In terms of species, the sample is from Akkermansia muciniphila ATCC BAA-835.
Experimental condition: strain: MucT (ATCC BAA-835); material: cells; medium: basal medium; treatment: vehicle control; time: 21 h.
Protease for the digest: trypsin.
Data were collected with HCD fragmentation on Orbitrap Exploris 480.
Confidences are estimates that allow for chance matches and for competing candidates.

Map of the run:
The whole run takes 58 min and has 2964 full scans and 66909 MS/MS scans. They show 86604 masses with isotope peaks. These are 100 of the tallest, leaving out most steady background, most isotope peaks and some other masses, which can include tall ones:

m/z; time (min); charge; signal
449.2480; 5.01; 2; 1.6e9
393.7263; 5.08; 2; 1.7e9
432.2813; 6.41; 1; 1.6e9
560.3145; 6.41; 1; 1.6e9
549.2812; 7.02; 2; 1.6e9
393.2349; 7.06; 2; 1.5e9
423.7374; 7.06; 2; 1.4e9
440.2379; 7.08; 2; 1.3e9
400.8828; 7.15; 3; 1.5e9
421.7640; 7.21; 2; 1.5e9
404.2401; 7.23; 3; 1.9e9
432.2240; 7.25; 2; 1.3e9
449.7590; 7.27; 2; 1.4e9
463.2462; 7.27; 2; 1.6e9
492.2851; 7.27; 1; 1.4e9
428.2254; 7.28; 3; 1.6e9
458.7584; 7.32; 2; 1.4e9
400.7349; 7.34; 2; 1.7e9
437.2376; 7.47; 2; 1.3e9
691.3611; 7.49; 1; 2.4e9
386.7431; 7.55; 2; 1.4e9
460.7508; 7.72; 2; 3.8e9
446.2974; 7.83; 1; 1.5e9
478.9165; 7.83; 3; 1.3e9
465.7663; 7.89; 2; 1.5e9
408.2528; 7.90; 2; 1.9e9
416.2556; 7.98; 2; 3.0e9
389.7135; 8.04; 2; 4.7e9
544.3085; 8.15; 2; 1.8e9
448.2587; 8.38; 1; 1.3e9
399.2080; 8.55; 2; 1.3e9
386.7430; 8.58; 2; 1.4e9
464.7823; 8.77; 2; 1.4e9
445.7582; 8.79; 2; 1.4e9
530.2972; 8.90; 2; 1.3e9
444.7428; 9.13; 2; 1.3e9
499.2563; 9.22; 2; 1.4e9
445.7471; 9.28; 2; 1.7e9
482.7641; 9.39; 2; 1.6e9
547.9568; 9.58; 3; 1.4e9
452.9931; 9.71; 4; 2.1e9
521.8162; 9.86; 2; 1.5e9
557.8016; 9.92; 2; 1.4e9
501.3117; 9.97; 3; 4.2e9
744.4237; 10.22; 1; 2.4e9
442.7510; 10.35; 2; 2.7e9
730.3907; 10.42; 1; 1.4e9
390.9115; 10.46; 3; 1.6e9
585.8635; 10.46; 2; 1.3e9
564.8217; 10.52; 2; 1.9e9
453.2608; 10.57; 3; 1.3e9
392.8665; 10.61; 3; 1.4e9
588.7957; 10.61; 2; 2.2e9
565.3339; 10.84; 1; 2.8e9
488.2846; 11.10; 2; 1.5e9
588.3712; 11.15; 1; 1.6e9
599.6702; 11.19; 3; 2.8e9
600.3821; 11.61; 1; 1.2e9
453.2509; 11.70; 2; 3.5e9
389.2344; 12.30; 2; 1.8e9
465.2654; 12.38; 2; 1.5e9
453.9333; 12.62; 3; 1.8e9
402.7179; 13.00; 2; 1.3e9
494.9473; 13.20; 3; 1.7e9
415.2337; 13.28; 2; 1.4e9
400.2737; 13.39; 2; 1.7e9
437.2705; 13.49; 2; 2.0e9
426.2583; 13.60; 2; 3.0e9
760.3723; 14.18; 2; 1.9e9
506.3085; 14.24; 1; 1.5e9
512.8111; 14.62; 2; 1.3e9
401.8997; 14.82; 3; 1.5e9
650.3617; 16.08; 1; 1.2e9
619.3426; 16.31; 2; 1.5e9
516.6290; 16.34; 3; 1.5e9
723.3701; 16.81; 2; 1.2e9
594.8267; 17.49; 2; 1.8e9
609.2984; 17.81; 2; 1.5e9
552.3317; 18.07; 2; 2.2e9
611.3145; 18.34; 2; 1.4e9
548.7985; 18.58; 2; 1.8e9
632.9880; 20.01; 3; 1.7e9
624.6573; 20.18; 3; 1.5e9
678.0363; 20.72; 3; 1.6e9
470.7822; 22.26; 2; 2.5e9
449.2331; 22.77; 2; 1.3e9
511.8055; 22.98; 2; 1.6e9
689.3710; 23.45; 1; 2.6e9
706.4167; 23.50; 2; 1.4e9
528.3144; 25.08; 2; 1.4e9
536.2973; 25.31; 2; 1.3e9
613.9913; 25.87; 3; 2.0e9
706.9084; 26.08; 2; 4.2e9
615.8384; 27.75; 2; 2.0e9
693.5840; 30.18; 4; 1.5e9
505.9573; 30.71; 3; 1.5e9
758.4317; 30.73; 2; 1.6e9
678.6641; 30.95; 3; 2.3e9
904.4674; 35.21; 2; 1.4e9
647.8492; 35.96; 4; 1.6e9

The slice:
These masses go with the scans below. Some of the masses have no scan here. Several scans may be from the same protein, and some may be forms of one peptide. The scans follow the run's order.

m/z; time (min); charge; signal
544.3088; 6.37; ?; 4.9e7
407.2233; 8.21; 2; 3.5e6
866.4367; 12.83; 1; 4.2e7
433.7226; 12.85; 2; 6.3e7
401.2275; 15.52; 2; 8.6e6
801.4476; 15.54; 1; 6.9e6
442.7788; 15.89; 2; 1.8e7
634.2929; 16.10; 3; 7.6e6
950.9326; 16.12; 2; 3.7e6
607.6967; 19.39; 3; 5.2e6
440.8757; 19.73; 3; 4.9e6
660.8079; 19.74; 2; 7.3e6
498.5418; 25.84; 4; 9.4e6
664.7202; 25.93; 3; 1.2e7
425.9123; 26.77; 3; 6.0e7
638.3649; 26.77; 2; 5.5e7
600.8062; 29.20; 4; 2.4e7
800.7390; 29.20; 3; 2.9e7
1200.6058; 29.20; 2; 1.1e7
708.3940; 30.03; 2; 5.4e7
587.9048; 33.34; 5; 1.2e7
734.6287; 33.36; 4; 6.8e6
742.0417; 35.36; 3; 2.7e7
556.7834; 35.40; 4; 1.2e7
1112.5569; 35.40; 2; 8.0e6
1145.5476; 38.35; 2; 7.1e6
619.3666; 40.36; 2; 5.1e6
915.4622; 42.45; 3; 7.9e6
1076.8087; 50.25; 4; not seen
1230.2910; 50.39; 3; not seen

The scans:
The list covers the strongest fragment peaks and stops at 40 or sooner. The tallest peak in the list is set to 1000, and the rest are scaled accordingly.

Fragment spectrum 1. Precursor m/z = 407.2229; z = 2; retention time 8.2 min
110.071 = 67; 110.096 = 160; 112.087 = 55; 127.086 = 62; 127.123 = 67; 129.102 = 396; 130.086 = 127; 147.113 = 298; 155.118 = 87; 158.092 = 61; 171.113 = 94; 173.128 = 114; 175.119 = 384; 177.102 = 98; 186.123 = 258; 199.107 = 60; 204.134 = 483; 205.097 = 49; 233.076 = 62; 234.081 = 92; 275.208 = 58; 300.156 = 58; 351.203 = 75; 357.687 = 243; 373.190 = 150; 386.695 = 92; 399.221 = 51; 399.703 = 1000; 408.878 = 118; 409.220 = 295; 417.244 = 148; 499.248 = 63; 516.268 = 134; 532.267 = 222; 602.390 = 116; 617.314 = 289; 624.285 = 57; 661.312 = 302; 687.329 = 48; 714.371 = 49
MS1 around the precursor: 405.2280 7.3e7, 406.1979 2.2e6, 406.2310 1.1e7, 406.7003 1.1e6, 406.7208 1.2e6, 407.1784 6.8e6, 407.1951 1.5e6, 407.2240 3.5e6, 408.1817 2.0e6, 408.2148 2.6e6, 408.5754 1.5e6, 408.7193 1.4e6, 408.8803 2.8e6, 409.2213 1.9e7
First choice: TPVGHFR
Posterior probability: 35%
From: ErfK/YbiS/YcfS/YnhG family protein (Amuc_0905, B2UQK2), if the peptide is right
Peak identities:
* 175.119 = y(1)
* 516.268 = y(4)
* 199.107 = b(2)
* 158.092 = y(1)-NH3
* 499.248 = y(4)-NH3
* 171.113 = a(2)
* 110.071 = imm. H
* 112.087 = imm. R-NH3

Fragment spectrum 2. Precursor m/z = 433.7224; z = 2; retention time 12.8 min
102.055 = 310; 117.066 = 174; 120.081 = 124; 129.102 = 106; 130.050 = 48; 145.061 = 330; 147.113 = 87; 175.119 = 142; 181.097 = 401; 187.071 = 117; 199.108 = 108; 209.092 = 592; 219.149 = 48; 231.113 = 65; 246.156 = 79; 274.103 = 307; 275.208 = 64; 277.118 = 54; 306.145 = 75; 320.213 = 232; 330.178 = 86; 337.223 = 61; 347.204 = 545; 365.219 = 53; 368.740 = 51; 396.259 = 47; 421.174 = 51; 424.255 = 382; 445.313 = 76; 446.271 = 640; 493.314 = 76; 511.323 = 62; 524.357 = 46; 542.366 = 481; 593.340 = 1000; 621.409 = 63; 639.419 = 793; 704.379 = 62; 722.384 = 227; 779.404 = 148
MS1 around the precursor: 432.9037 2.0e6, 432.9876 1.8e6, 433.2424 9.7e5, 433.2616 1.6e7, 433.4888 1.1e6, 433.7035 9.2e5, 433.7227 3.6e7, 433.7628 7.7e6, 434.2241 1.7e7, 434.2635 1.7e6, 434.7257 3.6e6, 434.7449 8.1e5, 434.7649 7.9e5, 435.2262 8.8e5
First choice: SGEFVTAR
Posterior probability: 99%
From: Nicotinate-nucleotide adenylyltransferase (Amuc_2124, B2UPQ5)
Peak identities:
* 175.119 = y(1)
* 246.156 = y(2)
* 347.204 = y(3)
* 446.271 = y(4)
* 593.340 = y(5)
* 722.384 = y(6)
* 779.404 = y(7)
* 145.061 = b(2)
* 274.103 = b(3)
* 421.174 = b(4)
* 330.178 = y(3)-NH3
* 704.379 = y(6)-H2O
* 117.066 = a(2)
* 187.071 = GE internal
* 277.118 = EF internal
* 102.055 = imm. E
* 120.081 = imm. F

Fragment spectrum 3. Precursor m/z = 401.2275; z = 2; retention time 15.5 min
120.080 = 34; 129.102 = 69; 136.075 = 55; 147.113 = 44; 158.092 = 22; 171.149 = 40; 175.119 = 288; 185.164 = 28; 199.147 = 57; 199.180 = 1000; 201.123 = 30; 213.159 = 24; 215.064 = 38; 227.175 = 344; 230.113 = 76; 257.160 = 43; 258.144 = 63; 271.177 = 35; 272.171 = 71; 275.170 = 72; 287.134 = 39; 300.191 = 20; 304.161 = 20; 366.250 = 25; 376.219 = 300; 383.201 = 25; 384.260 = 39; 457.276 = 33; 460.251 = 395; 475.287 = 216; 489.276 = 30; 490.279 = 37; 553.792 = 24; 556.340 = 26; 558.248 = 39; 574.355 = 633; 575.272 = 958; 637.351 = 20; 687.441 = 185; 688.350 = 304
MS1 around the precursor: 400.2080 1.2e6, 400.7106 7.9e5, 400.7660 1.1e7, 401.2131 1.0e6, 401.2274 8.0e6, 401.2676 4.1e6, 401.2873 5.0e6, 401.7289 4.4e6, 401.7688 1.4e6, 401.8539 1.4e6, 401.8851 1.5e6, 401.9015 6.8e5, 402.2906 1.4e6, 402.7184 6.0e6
First choice: LLDGVER
Posterior probability: 98%
From: Phosphate acyltransferase (plsX, B2UMF9)
Peak identities:
* 175.119 = y(1)
* 304.161 = y(2)
* 460.251 = y(4)
* 575.272 = y(5)
* 227.175 = b(2)
* 158.092 = y(1)-NH3
* 287.134 = y(2)-NH3
* 558.248 = y(5)-NH3
* 199.180 = a(2)

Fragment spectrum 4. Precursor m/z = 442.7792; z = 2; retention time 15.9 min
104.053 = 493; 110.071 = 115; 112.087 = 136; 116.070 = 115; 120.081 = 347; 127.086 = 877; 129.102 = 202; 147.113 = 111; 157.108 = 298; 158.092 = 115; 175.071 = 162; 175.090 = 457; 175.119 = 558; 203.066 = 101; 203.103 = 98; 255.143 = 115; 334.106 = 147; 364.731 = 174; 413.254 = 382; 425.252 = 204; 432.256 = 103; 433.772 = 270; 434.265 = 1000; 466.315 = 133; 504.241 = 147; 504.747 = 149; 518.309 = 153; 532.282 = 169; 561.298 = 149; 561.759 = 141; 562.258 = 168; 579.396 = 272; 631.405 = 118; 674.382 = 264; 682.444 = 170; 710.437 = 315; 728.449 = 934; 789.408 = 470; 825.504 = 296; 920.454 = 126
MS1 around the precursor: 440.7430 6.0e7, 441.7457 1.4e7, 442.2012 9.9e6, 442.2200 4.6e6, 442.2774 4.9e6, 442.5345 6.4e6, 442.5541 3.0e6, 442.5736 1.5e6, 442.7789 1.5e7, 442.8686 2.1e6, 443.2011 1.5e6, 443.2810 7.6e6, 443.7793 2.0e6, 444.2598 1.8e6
First choice: RPIVLMR
Posterior probability: 99%
From: Nicotinate-nucleotide adenylyltransferase (Amuc_2124, B2UPQ5)
Peak identities:
* 175.119 = y(1)
* 518.309 = y(4)
* 631.405 = y(5)
* 728.449 = y(6)
* 364.731 = y(6) 2+
* 466.315 = b(4)
* 579.396 = b(5)
* 710.437 = b(6)
* 157.108 = y(1)-H2O
* 158.092 = y(1)-NH3
* 682.444 = a(6)
* 433.772 = prec-H2O 2+
* 434.265 = prec-NH3 2+
* 104.053 = imm. M
* 112.087 = imm. R-NH3
Probable co-eluting peptide: AMDSMDLEREK (3+), giving y(1) 147.113, y(3) 432.256, y(4) 561.298, y(5) 674.382, y(6) 789.408, y(7) 920.454

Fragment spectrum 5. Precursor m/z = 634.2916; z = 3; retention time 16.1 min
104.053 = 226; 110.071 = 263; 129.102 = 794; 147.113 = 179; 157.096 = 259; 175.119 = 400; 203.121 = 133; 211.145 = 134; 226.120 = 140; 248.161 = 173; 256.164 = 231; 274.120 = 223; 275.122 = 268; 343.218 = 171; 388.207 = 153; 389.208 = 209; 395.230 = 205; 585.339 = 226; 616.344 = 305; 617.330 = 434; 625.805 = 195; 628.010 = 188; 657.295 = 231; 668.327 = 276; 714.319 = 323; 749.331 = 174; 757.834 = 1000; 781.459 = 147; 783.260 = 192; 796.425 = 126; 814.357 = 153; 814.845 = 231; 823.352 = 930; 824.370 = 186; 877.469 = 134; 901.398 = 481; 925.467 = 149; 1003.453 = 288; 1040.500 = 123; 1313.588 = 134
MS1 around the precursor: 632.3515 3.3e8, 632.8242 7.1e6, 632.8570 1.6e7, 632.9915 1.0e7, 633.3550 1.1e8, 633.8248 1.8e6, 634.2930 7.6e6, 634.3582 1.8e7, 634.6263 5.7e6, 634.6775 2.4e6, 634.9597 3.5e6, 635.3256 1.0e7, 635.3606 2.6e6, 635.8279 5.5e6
First choice: VGVMSNGSEDEKGTDFTK
Posterior probability: 99%
From: Phosphate acyltransferase (plsX, B2UMF9)
Peak identities:
* 147.113 = y(1)
* 248.161 = y(2)
* 395.230 = y(3)
* 668.327 = y(6)
* 796.425 = y(7)
* 925.467 = y(8)
* 1040.500 = y(9)
* 1313.588 = y(12)
* 657.295 = y(12) 2+
* 714.319 = y(13) 2+
* 757.834 = y(14) 2+
* 823.352 = y(15) 2+
* 901.398 = y(17) 2+
* 157.096 = b(2)
* 256.164 = b(3)
* 749.331 = y(14)-NH3 2+
* 814.357 = y(15)-H2O 2+
* 814.845 = y(15)-NH3 2+
* 129.102 = a(2)
* 104.053 = imm. M

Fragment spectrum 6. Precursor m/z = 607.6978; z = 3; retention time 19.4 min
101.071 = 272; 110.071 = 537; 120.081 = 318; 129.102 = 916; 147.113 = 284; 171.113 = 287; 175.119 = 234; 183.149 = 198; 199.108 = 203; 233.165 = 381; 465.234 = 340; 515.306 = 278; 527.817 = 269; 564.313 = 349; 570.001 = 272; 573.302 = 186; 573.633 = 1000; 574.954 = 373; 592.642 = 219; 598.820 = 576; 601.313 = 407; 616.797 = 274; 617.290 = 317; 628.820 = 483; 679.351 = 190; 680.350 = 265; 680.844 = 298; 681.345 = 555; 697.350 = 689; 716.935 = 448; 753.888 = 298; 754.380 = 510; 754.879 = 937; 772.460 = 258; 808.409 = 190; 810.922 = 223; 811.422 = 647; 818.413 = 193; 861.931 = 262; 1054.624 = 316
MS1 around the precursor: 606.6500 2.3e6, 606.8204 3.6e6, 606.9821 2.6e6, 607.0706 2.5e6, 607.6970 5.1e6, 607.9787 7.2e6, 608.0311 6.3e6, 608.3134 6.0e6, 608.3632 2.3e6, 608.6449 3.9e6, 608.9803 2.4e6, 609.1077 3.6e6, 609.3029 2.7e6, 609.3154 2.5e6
First choice: LFQHLKPQLKEALQK
Posterior probability: 60%
From: Acyltransferase 3 (Amuc_2098, B2UPM9), if the peptide is right
Peak identities:
* 147.113 = y(1)
* 1054.624 = y(9)
* 527.817 = y(9) 2+
* 716.935 = y(12) 2+
* 570.001 = y(14) 3+
* 129.102 = y(1)-H2O
* 772.460 = y(13)-NH3 2+
* 233.165 = a(2)
* 101.071 = imm. Q
* 110.071 = imm. H
* 120.081 = imm. F

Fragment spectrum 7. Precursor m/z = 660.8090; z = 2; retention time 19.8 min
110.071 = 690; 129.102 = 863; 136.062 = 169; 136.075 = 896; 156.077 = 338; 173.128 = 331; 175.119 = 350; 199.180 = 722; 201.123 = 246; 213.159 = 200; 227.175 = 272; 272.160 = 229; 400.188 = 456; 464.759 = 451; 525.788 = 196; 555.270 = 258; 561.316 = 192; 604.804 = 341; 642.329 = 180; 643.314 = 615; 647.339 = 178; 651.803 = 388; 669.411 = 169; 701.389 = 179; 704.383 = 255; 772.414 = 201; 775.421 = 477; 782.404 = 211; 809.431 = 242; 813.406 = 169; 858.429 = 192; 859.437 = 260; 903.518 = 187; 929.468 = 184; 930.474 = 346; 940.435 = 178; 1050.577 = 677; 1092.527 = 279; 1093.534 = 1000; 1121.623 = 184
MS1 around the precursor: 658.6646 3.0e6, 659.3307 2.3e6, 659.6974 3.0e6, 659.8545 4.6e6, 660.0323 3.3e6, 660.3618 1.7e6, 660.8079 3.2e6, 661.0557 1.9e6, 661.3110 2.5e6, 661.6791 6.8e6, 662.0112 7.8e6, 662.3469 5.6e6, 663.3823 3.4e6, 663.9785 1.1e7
First choice: SSCDRWGLSGPR
Posterior probability: 90%
From: Phosphate acyltransferase (plsX, B2UMF9)
Peak identities:
* 175.119 = y(1)
* 772.414 = y(7)
* 464.759 = y(8) 2+
* 651.803 = prec-H2O 2+

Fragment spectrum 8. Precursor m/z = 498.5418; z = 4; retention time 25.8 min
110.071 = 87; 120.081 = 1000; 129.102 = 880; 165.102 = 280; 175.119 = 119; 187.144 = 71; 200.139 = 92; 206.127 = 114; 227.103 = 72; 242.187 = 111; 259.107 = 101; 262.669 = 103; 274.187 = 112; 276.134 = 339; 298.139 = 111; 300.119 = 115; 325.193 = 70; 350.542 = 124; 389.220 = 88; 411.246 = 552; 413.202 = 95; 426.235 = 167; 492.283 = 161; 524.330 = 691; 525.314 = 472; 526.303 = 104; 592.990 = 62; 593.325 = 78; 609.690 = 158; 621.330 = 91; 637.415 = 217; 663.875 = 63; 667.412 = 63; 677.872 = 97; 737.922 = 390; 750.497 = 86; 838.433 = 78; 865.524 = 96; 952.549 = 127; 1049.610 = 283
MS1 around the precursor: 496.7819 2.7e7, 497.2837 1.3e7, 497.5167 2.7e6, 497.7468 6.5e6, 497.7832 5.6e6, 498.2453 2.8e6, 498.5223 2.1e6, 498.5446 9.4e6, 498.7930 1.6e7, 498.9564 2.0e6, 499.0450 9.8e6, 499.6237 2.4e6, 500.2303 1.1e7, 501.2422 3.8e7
First choice: FQLKPEAKPSDLIIHVR
Posterior probability: 99%
From: Nicotinate-nucleotide adenylyltransferase (Amuc_2124, B2UPQ5)
Peak identities:
* 175.119 = y(1)
* 274.187 = y(2)
* 411.246 = y(3)
* 206.127 = y(3) 2+
* 524.330 = y(4)
* 262.669 = y(4) 2+
* 637.415 = y(5)
* 750.497 = y(6)
* 865.524 = y(7)
* 952.549 = y(8)
* 1049.610 = y(9)
* 525.314 = y(9) 2+
* 350.542 = y(9) 3+
* 737.922 = y(13) 2+
* 492.283 = y(13) 3+
* 276.134 = b(2)
* 389.220 = b(3)
* 621.330 = b(11) 2+
* 677.872 = b(12) 2+
* 259.107 = b(2)-NH3
* 200.139 = AK internal
* 227.103 = PE internal
* 242.187 = LK internal
* 298.139 = PEA internal
* 300.119 = PSD internal
* 413.202 = PSDL internal
* 426.235 = KPEA internal
* 110.071 = imm. H
* 120.081 = imm. F

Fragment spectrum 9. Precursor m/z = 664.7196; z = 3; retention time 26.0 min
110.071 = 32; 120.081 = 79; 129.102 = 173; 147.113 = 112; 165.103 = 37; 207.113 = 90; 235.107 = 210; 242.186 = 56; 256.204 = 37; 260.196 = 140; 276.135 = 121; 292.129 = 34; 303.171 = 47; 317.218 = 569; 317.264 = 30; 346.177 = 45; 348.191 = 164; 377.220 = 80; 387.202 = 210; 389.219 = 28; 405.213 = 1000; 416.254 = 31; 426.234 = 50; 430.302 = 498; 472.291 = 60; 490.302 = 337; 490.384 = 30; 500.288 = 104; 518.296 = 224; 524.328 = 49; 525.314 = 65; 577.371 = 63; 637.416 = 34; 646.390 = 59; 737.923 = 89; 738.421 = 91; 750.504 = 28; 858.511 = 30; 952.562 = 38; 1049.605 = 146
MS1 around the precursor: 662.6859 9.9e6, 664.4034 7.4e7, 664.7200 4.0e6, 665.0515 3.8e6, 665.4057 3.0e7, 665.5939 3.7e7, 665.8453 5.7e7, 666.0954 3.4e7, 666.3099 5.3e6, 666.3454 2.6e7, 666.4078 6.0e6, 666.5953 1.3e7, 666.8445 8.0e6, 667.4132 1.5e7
First choice: FQLKPEAKPSDLIIHVR via the M+1 peak
Posterior probability: 99%
From: Nicotinate-nucleotide adenylyltransferase (Amuc_2124, B2UPQ5)
Peak identities:
* 524.328 = y(4)
* 637.416 = y(5)
* 750.504 = y(6)
* 952.562 = y(8)
* 1049.605 = y(9)
* 525.314 = y(9) 2+
* 737.923 = y(13) 2+
* 858.511 = y(15) 2+
* 276.135 = b(2)
* 389.219 = b(3)
* 500.288 = b(4)-NH3
* 110.071 = imm. H
* 120.081 = imm. F
* 738.421 = y(13) 2+ 13C

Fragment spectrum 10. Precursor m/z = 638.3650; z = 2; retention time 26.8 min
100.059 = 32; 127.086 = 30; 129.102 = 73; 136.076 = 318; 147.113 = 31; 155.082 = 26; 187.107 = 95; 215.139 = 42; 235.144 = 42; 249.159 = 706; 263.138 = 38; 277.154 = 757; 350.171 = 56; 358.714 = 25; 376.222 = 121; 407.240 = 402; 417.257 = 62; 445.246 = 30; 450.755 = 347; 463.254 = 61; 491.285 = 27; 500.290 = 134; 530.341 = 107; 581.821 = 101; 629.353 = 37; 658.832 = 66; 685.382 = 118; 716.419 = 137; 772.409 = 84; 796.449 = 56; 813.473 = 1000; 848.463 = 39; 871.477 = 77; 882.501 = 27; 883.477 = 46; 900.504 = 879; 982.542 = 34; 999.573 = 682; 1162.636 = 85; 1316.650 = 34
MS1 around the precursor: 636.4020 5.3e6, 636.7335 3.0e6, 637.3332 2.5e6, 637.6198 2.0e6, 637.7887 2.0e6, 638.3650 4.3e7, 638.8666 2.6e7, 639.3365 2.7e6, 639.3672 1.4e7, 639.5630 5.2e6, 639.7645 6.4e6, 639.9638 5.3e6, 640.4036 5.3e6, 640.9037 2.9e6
First choice: LYVSPWLNRK
Posterior probability: 99%
From: Nicotinate-nucleotide adenylyltransferase (Amuc_2124, B2UPQ5)
Peak identities:
* 147.113 = y(1)
* 417.257 = y(3)
* 530.341 = y(4)
* 716.419 = y(5)
* 358.714 = y(5) 2+
* 813.473 = y(6)
* 407.240 = y(6) 2+
* 900.504 = y(7)
* 450.755 = y(7) 2+
* 999.573 = y(8)
* 500.290 = y(8) 2+
* 1162.636 = y(9)
* 581.821 = y(9) 2+
* 277.154 = b(2)
* 376.222 = b(3)
* 463.254 = b(4)
* 129.102 = y(1)-H2O
* 796.449 = y(6)-NH3
* 882.501 = y(7)-H2O
* 883.477 = y(7)-NH3
* 982.542 = y(8)-NH3
* 491.285 = y(8)-H2O 2+
* 445.246 = b(4)-H2O
* 249.159 = a(2)
* 629.353 = prec-H2O 2+
* 187.107 = VS internal
* 235.144 = YV-CO internal
* 263.138 = YV internal
* 350.171 = YVS internal
* 136.076 = imm. Y

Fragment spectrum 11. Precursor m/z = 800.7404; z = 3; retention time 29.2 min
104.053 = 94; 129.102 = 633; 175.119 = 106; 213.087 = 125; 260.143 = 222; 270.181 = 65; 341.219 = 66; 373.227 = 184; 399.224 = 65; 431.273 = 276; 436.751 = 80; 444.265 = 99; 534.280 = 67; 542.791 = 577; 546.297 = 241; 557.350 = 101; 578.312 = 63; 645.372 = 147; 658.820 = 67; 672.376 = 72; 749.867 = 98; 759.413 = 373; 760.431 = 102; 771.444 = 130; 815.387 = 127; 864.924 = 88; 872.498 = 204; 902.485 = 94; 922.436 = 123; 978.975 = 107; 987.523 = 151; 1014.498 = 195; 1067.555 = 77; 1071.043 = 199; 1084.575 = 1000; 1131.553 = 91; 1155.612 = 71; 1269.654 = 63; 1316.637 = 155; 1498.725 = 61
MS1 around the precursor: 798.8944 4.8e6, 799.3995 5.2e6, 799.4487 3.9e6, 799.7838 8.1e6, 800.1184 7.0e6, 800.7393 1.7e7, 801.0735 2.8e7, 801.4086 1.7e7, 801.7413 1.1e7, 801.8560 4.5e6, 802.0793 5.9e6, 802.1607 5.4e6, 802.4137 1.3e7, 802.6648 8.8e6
First choice: MKIALDVMGGDNAPDINVDGAKR
Posterior probability: 99%
From: Phosphate acyltransferase (plsX, B2UMF9)
Peak identities:
* 175.119 = y(1)
* 431.273 = y(4)
* 546.297 = y(5)
* 645.372 = y(6)
* 759.413 = y(7)
* 872.498 = y(8)
* 436.751 = y(8) 2+
* 987.523 = y(9)
* 1084.575 = y(10)
* 542.791 = y(10) 2+
* 1155.612 = y(11)
* 578.312 = y(11) 2+
* 1269.654 = y(12)
* 1498.725 = y(15)
* 749.867 = y(15) 2+
* 815.387 = y(16) 2+
* 864.924 = y(17) 2+
* 922.436 = y(18) 2+
* 978.975 = y(19) 2+
* 1014.498 = y(20) 2+
* 1071.043 = y(21) 2+
* 260.143 = b(2)
* 373.227 = b(3)
* 444.265 = b(4)
* 557.350 = b(5)
* 672.376 = b(6)
* 771.444 = b(7)
* 902.485 = b(8)
* 1131.553 = b(11)
* 1316.637 = b(13)
* 658.820 = b(13) 2+
* 1067.555 = y(10)-NH3
* 534.280 = y(10)-NH3 2+
* 213.087 = PD internal
* 399.224 = ALDV internal
* 104.053 = imm. M

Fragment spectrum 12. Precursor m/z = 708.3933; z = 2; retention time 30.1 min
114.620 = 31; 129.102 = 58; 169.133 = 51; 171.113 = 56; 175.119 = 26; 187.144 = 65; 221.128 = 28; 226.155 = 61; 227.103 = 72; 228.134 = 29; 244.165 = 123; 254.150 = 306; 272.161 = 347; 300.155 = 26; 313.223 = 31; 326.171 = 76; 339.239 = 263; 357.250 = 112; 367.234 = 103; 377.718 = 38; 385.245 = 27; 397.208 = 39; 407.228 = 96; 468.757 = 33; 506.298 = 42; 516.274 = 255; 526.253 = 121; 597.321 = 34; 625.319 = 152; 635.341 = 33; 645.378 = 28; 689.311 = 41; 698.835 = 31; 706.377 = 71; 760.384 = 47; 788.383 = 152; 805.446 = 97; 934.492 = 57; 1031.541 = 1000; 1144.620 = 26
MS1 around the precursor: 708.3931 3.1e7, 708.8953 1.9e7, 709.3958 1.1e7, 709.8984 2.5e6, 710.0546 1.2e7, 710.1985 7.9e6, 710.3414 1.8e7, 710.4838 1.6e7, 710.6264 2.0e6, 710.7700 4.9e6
First choice: LGTIPEVAEVYPK
Posterior probability: 99%
From: Phosphate acyltransferase (plsX, B2UMF9)
Peak identities:
* 244.165 = y(2)
* 407.228 = y(3)
* 506.298 = y(4)
* 635.341 = y(5)
* 706.377 = y(6)
* 805.446 = y(7)
* 934.492 = y(8)
* 1031.541 = y(9)
* 516.274 = y(9) 2+
* 1144.620 = y(10)
* 171.113 = b(2)
* 272.161 = b(3)
* 385.245 = b(4)
* 129.102 = y(1)-H2O
* 226.155 = y(2)-H2O
* 254.150 = b(3)-H2O
* 367.234 = b(4)-H2O
* 357.250 = a(4)
* 227.103 = PE internal
* 300.155 = EVA internal
* 326.171 = PEV internal
* 397.208 = PEVA internal
* 526.253 = PEVAE internal
* 625.319 = PEVAEV internal

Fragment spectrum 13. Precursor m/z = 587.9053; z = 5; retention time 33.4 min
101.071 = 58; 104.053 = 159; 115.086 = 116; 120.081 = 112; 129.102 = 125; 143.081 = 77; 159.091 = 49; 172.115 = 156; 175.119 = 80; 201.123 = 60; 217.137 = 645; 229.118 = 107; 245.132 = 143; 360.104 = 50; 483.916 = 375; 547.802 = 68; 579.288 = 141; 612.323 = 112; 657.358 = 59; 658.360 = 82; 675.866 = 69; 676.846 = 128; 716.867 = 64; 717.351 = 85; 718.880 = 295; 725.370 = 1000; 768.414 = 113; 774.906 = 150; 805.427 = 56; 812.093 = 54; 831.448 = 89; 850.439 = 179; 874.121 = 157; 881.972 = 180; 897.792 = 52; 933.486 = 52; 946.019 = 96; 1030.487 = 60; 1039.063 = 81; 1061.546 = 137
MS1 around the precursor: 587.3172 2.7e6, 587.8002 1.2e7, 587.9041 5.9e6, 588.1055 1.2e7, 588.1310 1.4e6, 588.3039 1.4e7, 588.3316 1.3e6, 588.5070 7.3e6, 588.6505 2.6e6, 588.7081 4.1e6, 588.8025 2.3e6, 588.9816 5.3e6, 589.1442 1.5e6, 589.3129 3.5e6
First choice: MIAADEDIWKTLVPEEAHRSALHFR
Posterior probability: 99%
From: Nicotinate-nucleotide adenylyltransferase (Amuc_2124, B2UPQ5)
Peak identities:
* 175.119 = y(1)
* 547.802 = y(9) 2+
* 612.323 = y(10) 2+
* 676.846 = y(11) 2+
* 725.370 = y(12) 2+
* 483.916 = y(12) 3+
* 774.906 = y(13) 2+
* 831.448 = y(14) 2+
* 881.972 = y(15) 2+
* 946.019 = y(16) 2+
* 1039.063 = y(17) 2+
* 812.093 = y(20) 3+
* 850.439 = y(21) 3+
* 874.121 = y(22) 3+
* 897.792 = y(23) 3+
* 245.132 = b(2)
* 217.137 = a(2)
* 115.086 = AA-CO internal
* 143.081 = AA internal
* 201.123 = DI-CO internal
* 229.118 = DI internal
* 360.104 = DED internal
* 104.053 = imm. M
* 120.081 = imm. F
* 159.091 = imm. W

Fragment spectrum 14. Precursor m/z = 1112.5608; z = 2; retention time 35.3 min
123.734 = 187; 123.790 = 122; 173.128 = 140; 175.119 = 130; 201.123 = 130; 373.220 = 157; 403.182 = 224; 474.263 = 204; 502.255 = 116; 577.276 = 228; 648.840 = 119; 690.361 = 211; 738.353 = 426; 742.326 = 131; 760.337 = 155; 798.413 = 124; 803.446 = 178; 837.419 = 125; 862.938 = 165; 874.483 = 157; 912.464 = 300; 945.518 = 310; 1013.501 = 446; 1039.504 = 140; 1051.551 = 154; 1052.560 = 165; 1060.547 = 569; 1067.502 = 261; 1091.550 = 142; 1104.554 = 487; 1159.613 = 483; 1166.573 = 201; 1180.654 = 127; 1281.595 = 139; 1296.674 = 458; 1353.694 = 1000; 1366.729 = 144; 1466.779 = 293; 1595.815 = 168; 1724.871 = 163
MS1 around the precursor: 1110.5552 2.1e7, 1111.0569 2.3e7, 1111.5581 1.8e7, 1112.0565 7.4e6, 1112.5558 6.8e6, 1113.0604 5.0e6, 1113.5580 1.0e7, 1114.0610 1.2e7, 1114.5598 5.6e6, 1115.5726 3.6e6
First choice: MIAADEDIWKTLVPEEAHR
Posterior probability: 60%
From: Nicotinate-nucleotide adenylyltransferase (Amuc_2124, B2UPQ5), if the peptide is right
Peak identities:
* 175.119 = y(1)
* 738.353 = y(6)
* 837.419 = y(7)
* 1051.551 = y(9)
* 912.464 = b(16)-H2O 2+
* 1052.560 = y(9) 13C

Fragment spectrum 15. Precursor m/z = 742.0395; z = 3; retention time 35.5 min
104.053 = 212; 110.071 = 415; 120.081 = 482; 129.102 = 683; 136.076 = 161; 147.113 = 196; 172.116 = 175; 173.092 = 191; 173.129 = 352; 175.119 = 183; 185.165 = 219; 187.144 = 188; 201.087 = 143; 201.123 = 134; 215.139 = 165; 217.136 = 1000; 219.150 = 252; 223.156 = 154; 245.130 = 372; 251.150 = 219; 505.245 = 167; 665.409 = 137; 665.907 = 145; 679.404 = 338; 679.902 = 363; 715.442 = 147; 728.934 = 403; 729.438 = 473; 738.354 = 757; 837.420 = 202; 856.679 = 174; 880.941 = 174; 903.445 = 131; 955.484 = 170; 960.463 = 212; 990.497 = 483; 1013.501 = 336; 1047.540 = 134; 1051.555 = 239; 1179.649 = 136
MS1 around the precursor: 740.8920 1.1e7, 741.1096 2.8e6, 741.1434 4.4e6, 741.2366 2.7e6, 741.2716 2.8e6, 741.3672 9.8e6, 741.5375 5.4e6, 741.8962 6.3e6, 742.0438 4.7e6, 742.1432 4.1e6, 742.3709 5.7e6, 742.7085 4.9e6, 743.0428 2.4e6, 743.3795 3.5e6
First choice: MIAADEDIWKTLVPEEAHR
Posterior probability: 90%
From: Nicotinate-nucleotide adenylyltransferase (Amuc_2124, B2UPQ5)
Peak identities:
* 175.119 = y(1)
* 738.354 = y(6)
* 837.420 = y(7)
* 1051.555 = y(9)
* 1179.649 = y(10)
* 990.497 = y(17) 2+
* 245.130 = b(2)
* 217.136 = a(2)
* 104.053 = imm. M
* 110.071 = imm. H

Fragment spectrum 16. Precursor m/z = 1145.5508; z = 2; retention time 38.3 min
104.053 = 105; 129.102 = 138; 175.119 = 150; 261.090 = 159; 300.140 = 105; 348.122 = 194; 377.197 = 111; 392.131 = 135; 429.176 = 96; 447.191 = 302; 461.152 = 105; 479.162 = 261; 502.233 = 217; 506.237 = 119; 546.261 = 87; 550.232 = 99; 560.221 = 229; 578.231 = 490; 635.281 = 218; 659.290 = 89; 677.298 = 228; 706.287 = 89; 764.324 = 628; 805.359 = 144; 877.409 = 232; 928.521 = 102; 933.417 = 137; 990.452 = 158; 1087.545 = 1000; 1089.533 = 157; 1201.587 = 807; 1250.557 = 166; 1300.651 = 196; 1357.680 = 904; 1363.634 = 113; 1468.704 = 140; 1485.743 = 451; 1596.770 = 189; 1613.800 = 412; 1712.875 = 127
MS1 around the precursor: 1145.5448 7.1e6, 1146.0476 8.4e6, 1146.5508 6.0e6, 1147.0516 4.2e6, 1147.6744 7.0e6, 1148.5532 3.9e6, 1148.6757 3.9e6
First choice: VSMEMVQQGVNPLIEEEMAR
Posterior probability: 99%
From: Phosphate acyltransferase (plsX, B2UMF9)
Peak identities:
* 175.119 = y(1)
* 377.197 = y(3)
* 506.237 = y(4)
* 635.281 = y(5)
* 764.324 = y(6)
* 877.409 = y(7)
* 1087.545 = y(9)
* 1201.587 = y(10)
* 1300.651 = y(11)
* 1357.680 = y(12)
* 1485.743 = y(13)
* 1613.800 = y(14)
* 1712.875 = y(15)
* 447.191 = b(4)
* 578.231 = b(5)
* 677.298 = b(6)
* 805.359 = b(7)
* 933.417 = b(8)
* 1468.704 = y(13)-NH3
* 1596.770 = y(14)-NH3
* 300.140 = b(3)-H2O
* 429.176 = b(4)-H2O
* 560.221 = b(5)-H2O
* 659.290 = b(6)-H2O
* 550.232 = a(5)
* 261.090 = ME internal
* 348.122 = SME internal
* 392.131 = MEM internal
* 479.162 = SMEM internal
* 104.053 = imm. M

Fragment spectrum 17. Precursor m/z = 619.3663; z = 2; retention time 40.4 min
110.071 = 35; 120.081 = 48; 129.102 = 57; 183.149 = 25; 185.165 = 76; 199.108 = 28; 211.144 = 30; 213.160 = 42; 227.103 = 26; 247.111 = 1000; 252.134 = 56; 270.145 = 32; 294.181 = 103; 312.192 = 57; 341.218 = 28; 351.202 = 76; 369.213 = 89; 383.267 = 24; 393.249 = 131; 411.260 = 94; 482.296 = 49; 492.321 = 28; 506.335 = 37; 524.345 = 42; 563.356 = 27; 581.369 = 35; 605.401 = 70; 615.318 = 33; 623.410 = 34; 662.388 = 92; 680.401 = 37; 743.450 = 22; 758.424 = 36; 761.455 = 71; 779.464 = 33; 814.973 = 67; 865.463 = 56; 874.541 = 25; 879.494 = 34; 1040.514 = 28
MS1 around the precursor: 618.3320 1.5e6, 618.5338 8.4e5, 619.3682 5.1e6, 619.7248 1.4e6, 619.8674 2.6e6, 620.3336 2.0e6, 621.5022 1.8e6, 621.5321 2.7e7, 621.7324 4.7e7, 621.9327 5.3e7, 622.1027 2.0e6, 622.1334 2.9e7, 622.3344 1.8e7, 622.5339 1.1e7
First choice: IVPLTVPATVPM
Posterior probability: 80%
From: ErfK/YbiS/YcfS/YnhG family protein (Amuc_0905, B2UQK2), if the peptide is right
Peak identities:
* 247.111 = y(2)
* 615.318 = y(6)
* 213.160 = b(2)
* 524.345 = b(5)
* 623.410 = b(6)
* 506.335 = b(5)-H2O
* 605.401 = b(6)-H2O
* 874.541 = b(9)-H2O
* 185.165 = a(2)
* 183.149 = PL-CO internal
* 211.144 = PL internal
* 252.134 = PAT-H2O internal
* 270.145 = PAT internal
* 294.181 = PLT-H2O internal
* 312.192 = PLT internal
* 369.213 = TVPA internal
* 411.260 = VPLT internal

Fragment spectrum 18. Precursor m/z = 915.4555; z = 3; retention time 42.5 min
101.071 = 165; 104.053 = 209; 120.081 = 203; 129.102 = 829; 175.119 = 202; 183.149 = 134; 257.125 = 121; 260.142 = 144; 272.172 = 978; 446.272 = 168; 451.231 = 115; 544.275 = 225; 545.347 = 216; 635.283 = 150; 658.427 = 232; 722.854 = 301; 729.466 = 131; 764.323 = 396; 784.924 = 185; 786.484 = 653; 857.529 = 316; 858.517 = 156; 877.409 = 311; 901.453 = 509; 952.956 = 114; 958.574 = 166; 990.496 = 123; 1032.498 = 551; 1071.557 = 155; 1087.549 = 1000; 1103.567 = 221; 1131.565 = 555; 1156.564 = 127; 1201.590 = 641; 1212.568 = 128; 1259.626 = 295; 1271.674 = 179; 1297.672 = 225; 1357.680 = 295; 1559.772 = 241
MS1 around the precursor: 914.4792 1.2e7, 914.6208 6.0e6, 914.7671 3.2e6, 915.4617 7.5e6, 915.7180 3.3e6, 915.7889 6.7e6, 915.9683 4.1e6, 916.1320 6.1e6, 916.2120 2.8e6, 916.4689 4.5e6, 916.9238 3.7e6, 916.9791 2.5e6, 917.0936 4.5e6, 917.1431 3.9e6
Against scan 16, this peptide measures about 454.26 Da heavier. Shared peaks include scan 16's y(1), y(5), y(6), y(7), y(9), y(10) and y(12). Moved by the same mass: scan 16's b(4) to 901.453 (b(8) here), b(5) to 1032.498 (b(9) here), b(6) to 1131.565 (b(10) here), b(7) to 1259.626 (b(11) here).
First choice: NALRVSMEMVQQGVNPLIEEEMAR
Posterior probability: 99%
From: Phosphate acyltransferase (plsX, B2UMF9)
Peak identities:
* 175.119 = y(1)
* 635.283 = y(5)
* 764.323 = y(6)
* 877.409 = y(7)
* 990.496 = y(8)
* 1087.549 = y(9)
* 544.275 = y(9) 2+
* 1201.590 = y(10)
* 1357.680 = y(12)
* 901.453 = b(8)
* 451.231 = b(8) 2+
* 1032.498 = b(9)
* 1131.565 = b(10)
* 1259.626 = b(11)
* 722.854 = b(13) 2+
* 1103.567 = a(10)
* 257.125 = QQ internal
* 101.071 = imm. Q
* 104.053 = imm. M

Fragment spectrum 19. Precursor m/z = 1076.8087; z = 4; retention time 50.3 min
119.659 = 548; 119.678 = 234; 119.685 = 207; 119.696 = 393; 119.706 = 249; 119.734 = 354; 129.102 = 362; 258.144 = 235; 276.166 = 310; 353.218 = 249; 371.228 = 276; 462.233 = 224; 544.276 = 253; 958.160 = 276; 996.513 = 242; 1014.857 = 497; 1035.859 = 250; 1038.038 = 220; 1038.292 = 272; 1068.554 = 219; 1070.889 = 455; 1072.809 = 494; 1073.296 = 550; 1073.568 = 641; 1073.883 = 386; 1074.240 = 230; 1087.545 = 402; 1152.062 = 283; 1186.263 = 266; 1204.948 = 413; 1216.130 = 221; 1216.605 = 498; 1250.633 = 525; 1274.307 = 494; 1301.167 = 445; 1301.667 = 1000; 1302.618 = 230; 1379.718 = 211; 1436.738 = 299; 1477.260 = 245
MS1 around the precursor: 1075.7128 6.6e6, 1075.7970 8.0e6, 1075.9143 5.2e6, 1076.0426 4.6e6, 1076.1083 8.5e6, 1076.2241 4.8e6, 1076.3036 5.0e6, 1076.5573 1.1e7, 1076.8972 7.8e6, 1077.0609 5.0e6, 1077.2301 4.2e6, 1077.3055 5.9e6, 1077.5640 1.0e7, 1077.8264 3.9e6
First choice: GVTIIAHGSSTPVAIRNALRVSMEMVQQGVNPLIEEEMAR
Posterior probability: 60%
From: Phosphate acyltransferase (plsX, B2UMF9), if the peptide is right
Peak identities:
* 1087.545 = y(9)
* 544.276 = y(9) 2+
* 1204.948 = y(33) 3+
* 1250.633 = y(34) 3+
* 1274.307 = y(35) 3+
* 258.144 = b(3)
* 371.228 = b(4)
* 353.218 = b(4)-H2O
* 129.102 = a(2)

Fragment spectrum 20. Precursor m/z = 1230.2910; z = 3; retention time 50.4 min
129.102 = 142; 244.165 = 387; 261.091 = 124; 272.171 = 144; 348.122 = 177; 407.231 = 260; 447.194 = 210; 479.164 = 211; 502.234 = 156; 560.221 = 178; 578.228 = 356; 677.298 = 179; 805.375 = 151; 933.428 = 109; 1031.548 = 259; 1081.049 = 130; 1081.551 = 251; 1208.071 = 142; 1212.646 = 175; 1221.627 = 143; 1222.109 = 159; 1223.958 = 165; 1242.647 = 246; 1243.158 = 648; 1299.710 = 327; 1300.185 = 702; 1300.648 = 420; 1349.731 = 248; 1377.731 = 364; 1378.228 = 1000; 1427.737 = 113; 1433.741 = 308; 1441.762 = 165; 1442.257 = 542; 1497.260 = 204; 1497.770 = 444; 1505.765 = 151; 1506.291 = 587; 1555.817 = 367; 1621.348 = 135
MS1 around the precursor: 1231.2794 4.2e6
First choice: VSMEMVQQGVN(deam)PLIEEEMARLGTIPEVAEVYPK via the M+1 peak
Posterior probability: 90%
From: Phosphate acyltransferase (plsX, B2UMF9)
Peak identities:
* 244.165 = y(2)
* 407.231 = y(3)
* 1031.548 = y(9)
* 1081.049 = y(19) 2+
* 1242.647 = y(22) 2+
* 1300.185 = y(23) 2+
* 1349.731 = y(24) 2+
* 1378.228 = y(25) 2+
* 1442.257 = y(26) 2+
* 1506.291 = y(27) 2+
* 1555.817 = y(28) 2+
* 1621.348 = y(29) 2+
* 447.194 = b(4)
* 578.228 = b(5)
* 677.298 = b(6)
* 805.375 = b(7)
* 933.428 = b(8)
* 1222.109 = b(22) 2+
* 129.102 = y(1)-H2O
* 1433.741 = y(26)-NH3 2+
* 1497.260 = y(27)-H2O 2+
* 1497.770 = y(27)-NH3 2+
* 560.221 = b(5)-H2O
* 1223.958 = prec-H2O 3+
* 261.091 = ME internal
* 348.122 = SME internal
* 479.164 = SMEM internal
* 1081.551 = y(19) 2+ 13C
* 1243.158 = y(22) 2+ 13C

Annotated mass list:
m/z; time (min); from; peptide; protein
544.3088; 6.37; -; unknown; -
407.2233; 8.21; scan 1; TPVGHFR (only a guess); ErfK/YbiS/YcfS/YnhG family protein (B2UQK2), if the peptide is right
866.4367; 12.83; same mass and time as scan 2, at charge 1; SGEFVTAR; Nicotinate-nucleotide adenylyltransferase (B2UPQ5)
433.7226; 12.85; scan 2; SGEFVTAR; Nicotinate-nucleotide adenylyltransferase (B2UPQ5)
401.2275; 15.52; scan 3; LLDGVER; plsX
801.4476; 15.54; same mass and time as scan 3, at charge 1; LLDGVER; plsX
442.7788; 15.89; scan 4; RPIVLMR; Nicotinate-nucleotide adenylyltransferase (B2UPQ5)
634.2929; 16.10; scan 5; VGVMSNGSEDEKGTDFTK; plsX
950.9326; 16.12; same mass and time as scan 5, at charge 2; VGVMSNGSEDEKGTDFTK; plsX
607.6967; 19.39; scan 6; LFQHLKPQLKEALQK (uncertain); Acyltransferase 3 (B2UPM9), if the peptide is right
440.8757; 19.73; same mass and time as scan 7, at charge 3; SSCDRWGLSGPR; plsX
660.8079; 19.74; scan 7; SSCDRWGLSGPR; plsX
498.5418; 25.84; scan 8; FQLKPEAKPSDLIIHVR; Nicotinate-nucleotide adenylyltransferase (B2UPQ5)
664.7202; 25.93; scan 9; FQLKPEAKPSDLIIHVR via the M+1 peak; Nicotinate-nucleotide adenylyltransferase (B2UPQ5)
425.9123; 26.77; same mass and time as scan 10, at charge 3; LYVSPWLNRK; Nicotinate-nucleotide adenylyltransferase (B2UPQ5)
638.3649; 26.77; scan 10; LYVSPWLNRK; Nicotinate-nucleotide adenylyltransferase (B2UPQ5)
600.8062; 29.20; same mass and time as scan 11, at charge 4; MKIALDVMGGDNAPDINVDGAKR; plsX
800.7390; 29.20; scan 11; MKIALDVMGGDNAPDINVDGAKR; plsX
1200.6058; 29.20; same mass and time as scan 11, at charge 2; MKIALDVMGGDNAPDINVDGAKR; plsX
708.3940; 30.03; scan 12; LGTIPEVAEVYPK; plsX
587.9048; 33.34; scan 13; MIAADEDIWKTLVPEEAHRSALHFR; Nicotinate-nucleotide adenylyltransferase (B2UPQ5)
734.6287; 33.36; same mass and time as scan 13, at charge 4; MIAADEDIWKTLVPEEAHRSALHFR; Nicotinate-nucleotide adenylyltransferase (B2UPQ5)
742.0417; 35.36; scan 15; MIAADEDIWKTLVPEEAHR; Nicotinate-nucleotide adenylyltransferase (B2UPQ5)
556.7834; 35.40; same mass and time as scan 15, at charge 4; MIAADEDIWKTLVPEEAHR; Nicotinate-nucleotide adenylyltransferase (B2UPQ5)
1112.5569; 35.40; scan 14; MIAADEDIWKTLVPEEAHR (uncertain); Nicotinate-nucleotide adenylyltransferase (B2UPQ5), if the peptide is right
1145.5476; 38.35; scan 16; VSMEMVQQGVNPLIEEEMAR; plsX
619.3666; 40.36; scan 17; IVPLTVPATVPM (uncertain); ErfK/YbiS/YcfS/YnhG family protein (B2UQK2), if the peptide is right
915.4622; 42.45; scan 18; NALRVSMEMVQQGVNPLIEEEMAR; plsX
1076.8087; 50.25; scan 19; GVTIIAHGSSTPVAIRNALRVSMEMVQQGVNPLIEEEMAR (uncertain); plsX, if the peptide is right
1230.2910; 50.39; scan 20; VSMEMVQQGVN(deam)PLIEEEMARLGTIPEVAEVYPK via the M+1 peak; plsX

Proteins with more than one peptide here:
- Scans 2, 4, 8, 9, 10, 13 and 15: 6 peptides of Nicotinate-nucleotide adenylyltransferase (Amuc_2124, B2UPQ5). These scans cover residues 128-144, 242-248, 379-396 and 438-462 of its 462 residues. Scan 14 may belong here too.
- Scans 3, 5, 7, 11, 12, 16, 18 and 20: 8 peptides of Phosphate acyltransferase (plsX, B2UMF9). These scans cover residues 1-23, 45-56, 118-124, 176-193 and 313-349 of its 349 residues. Scan 19 may belong here too.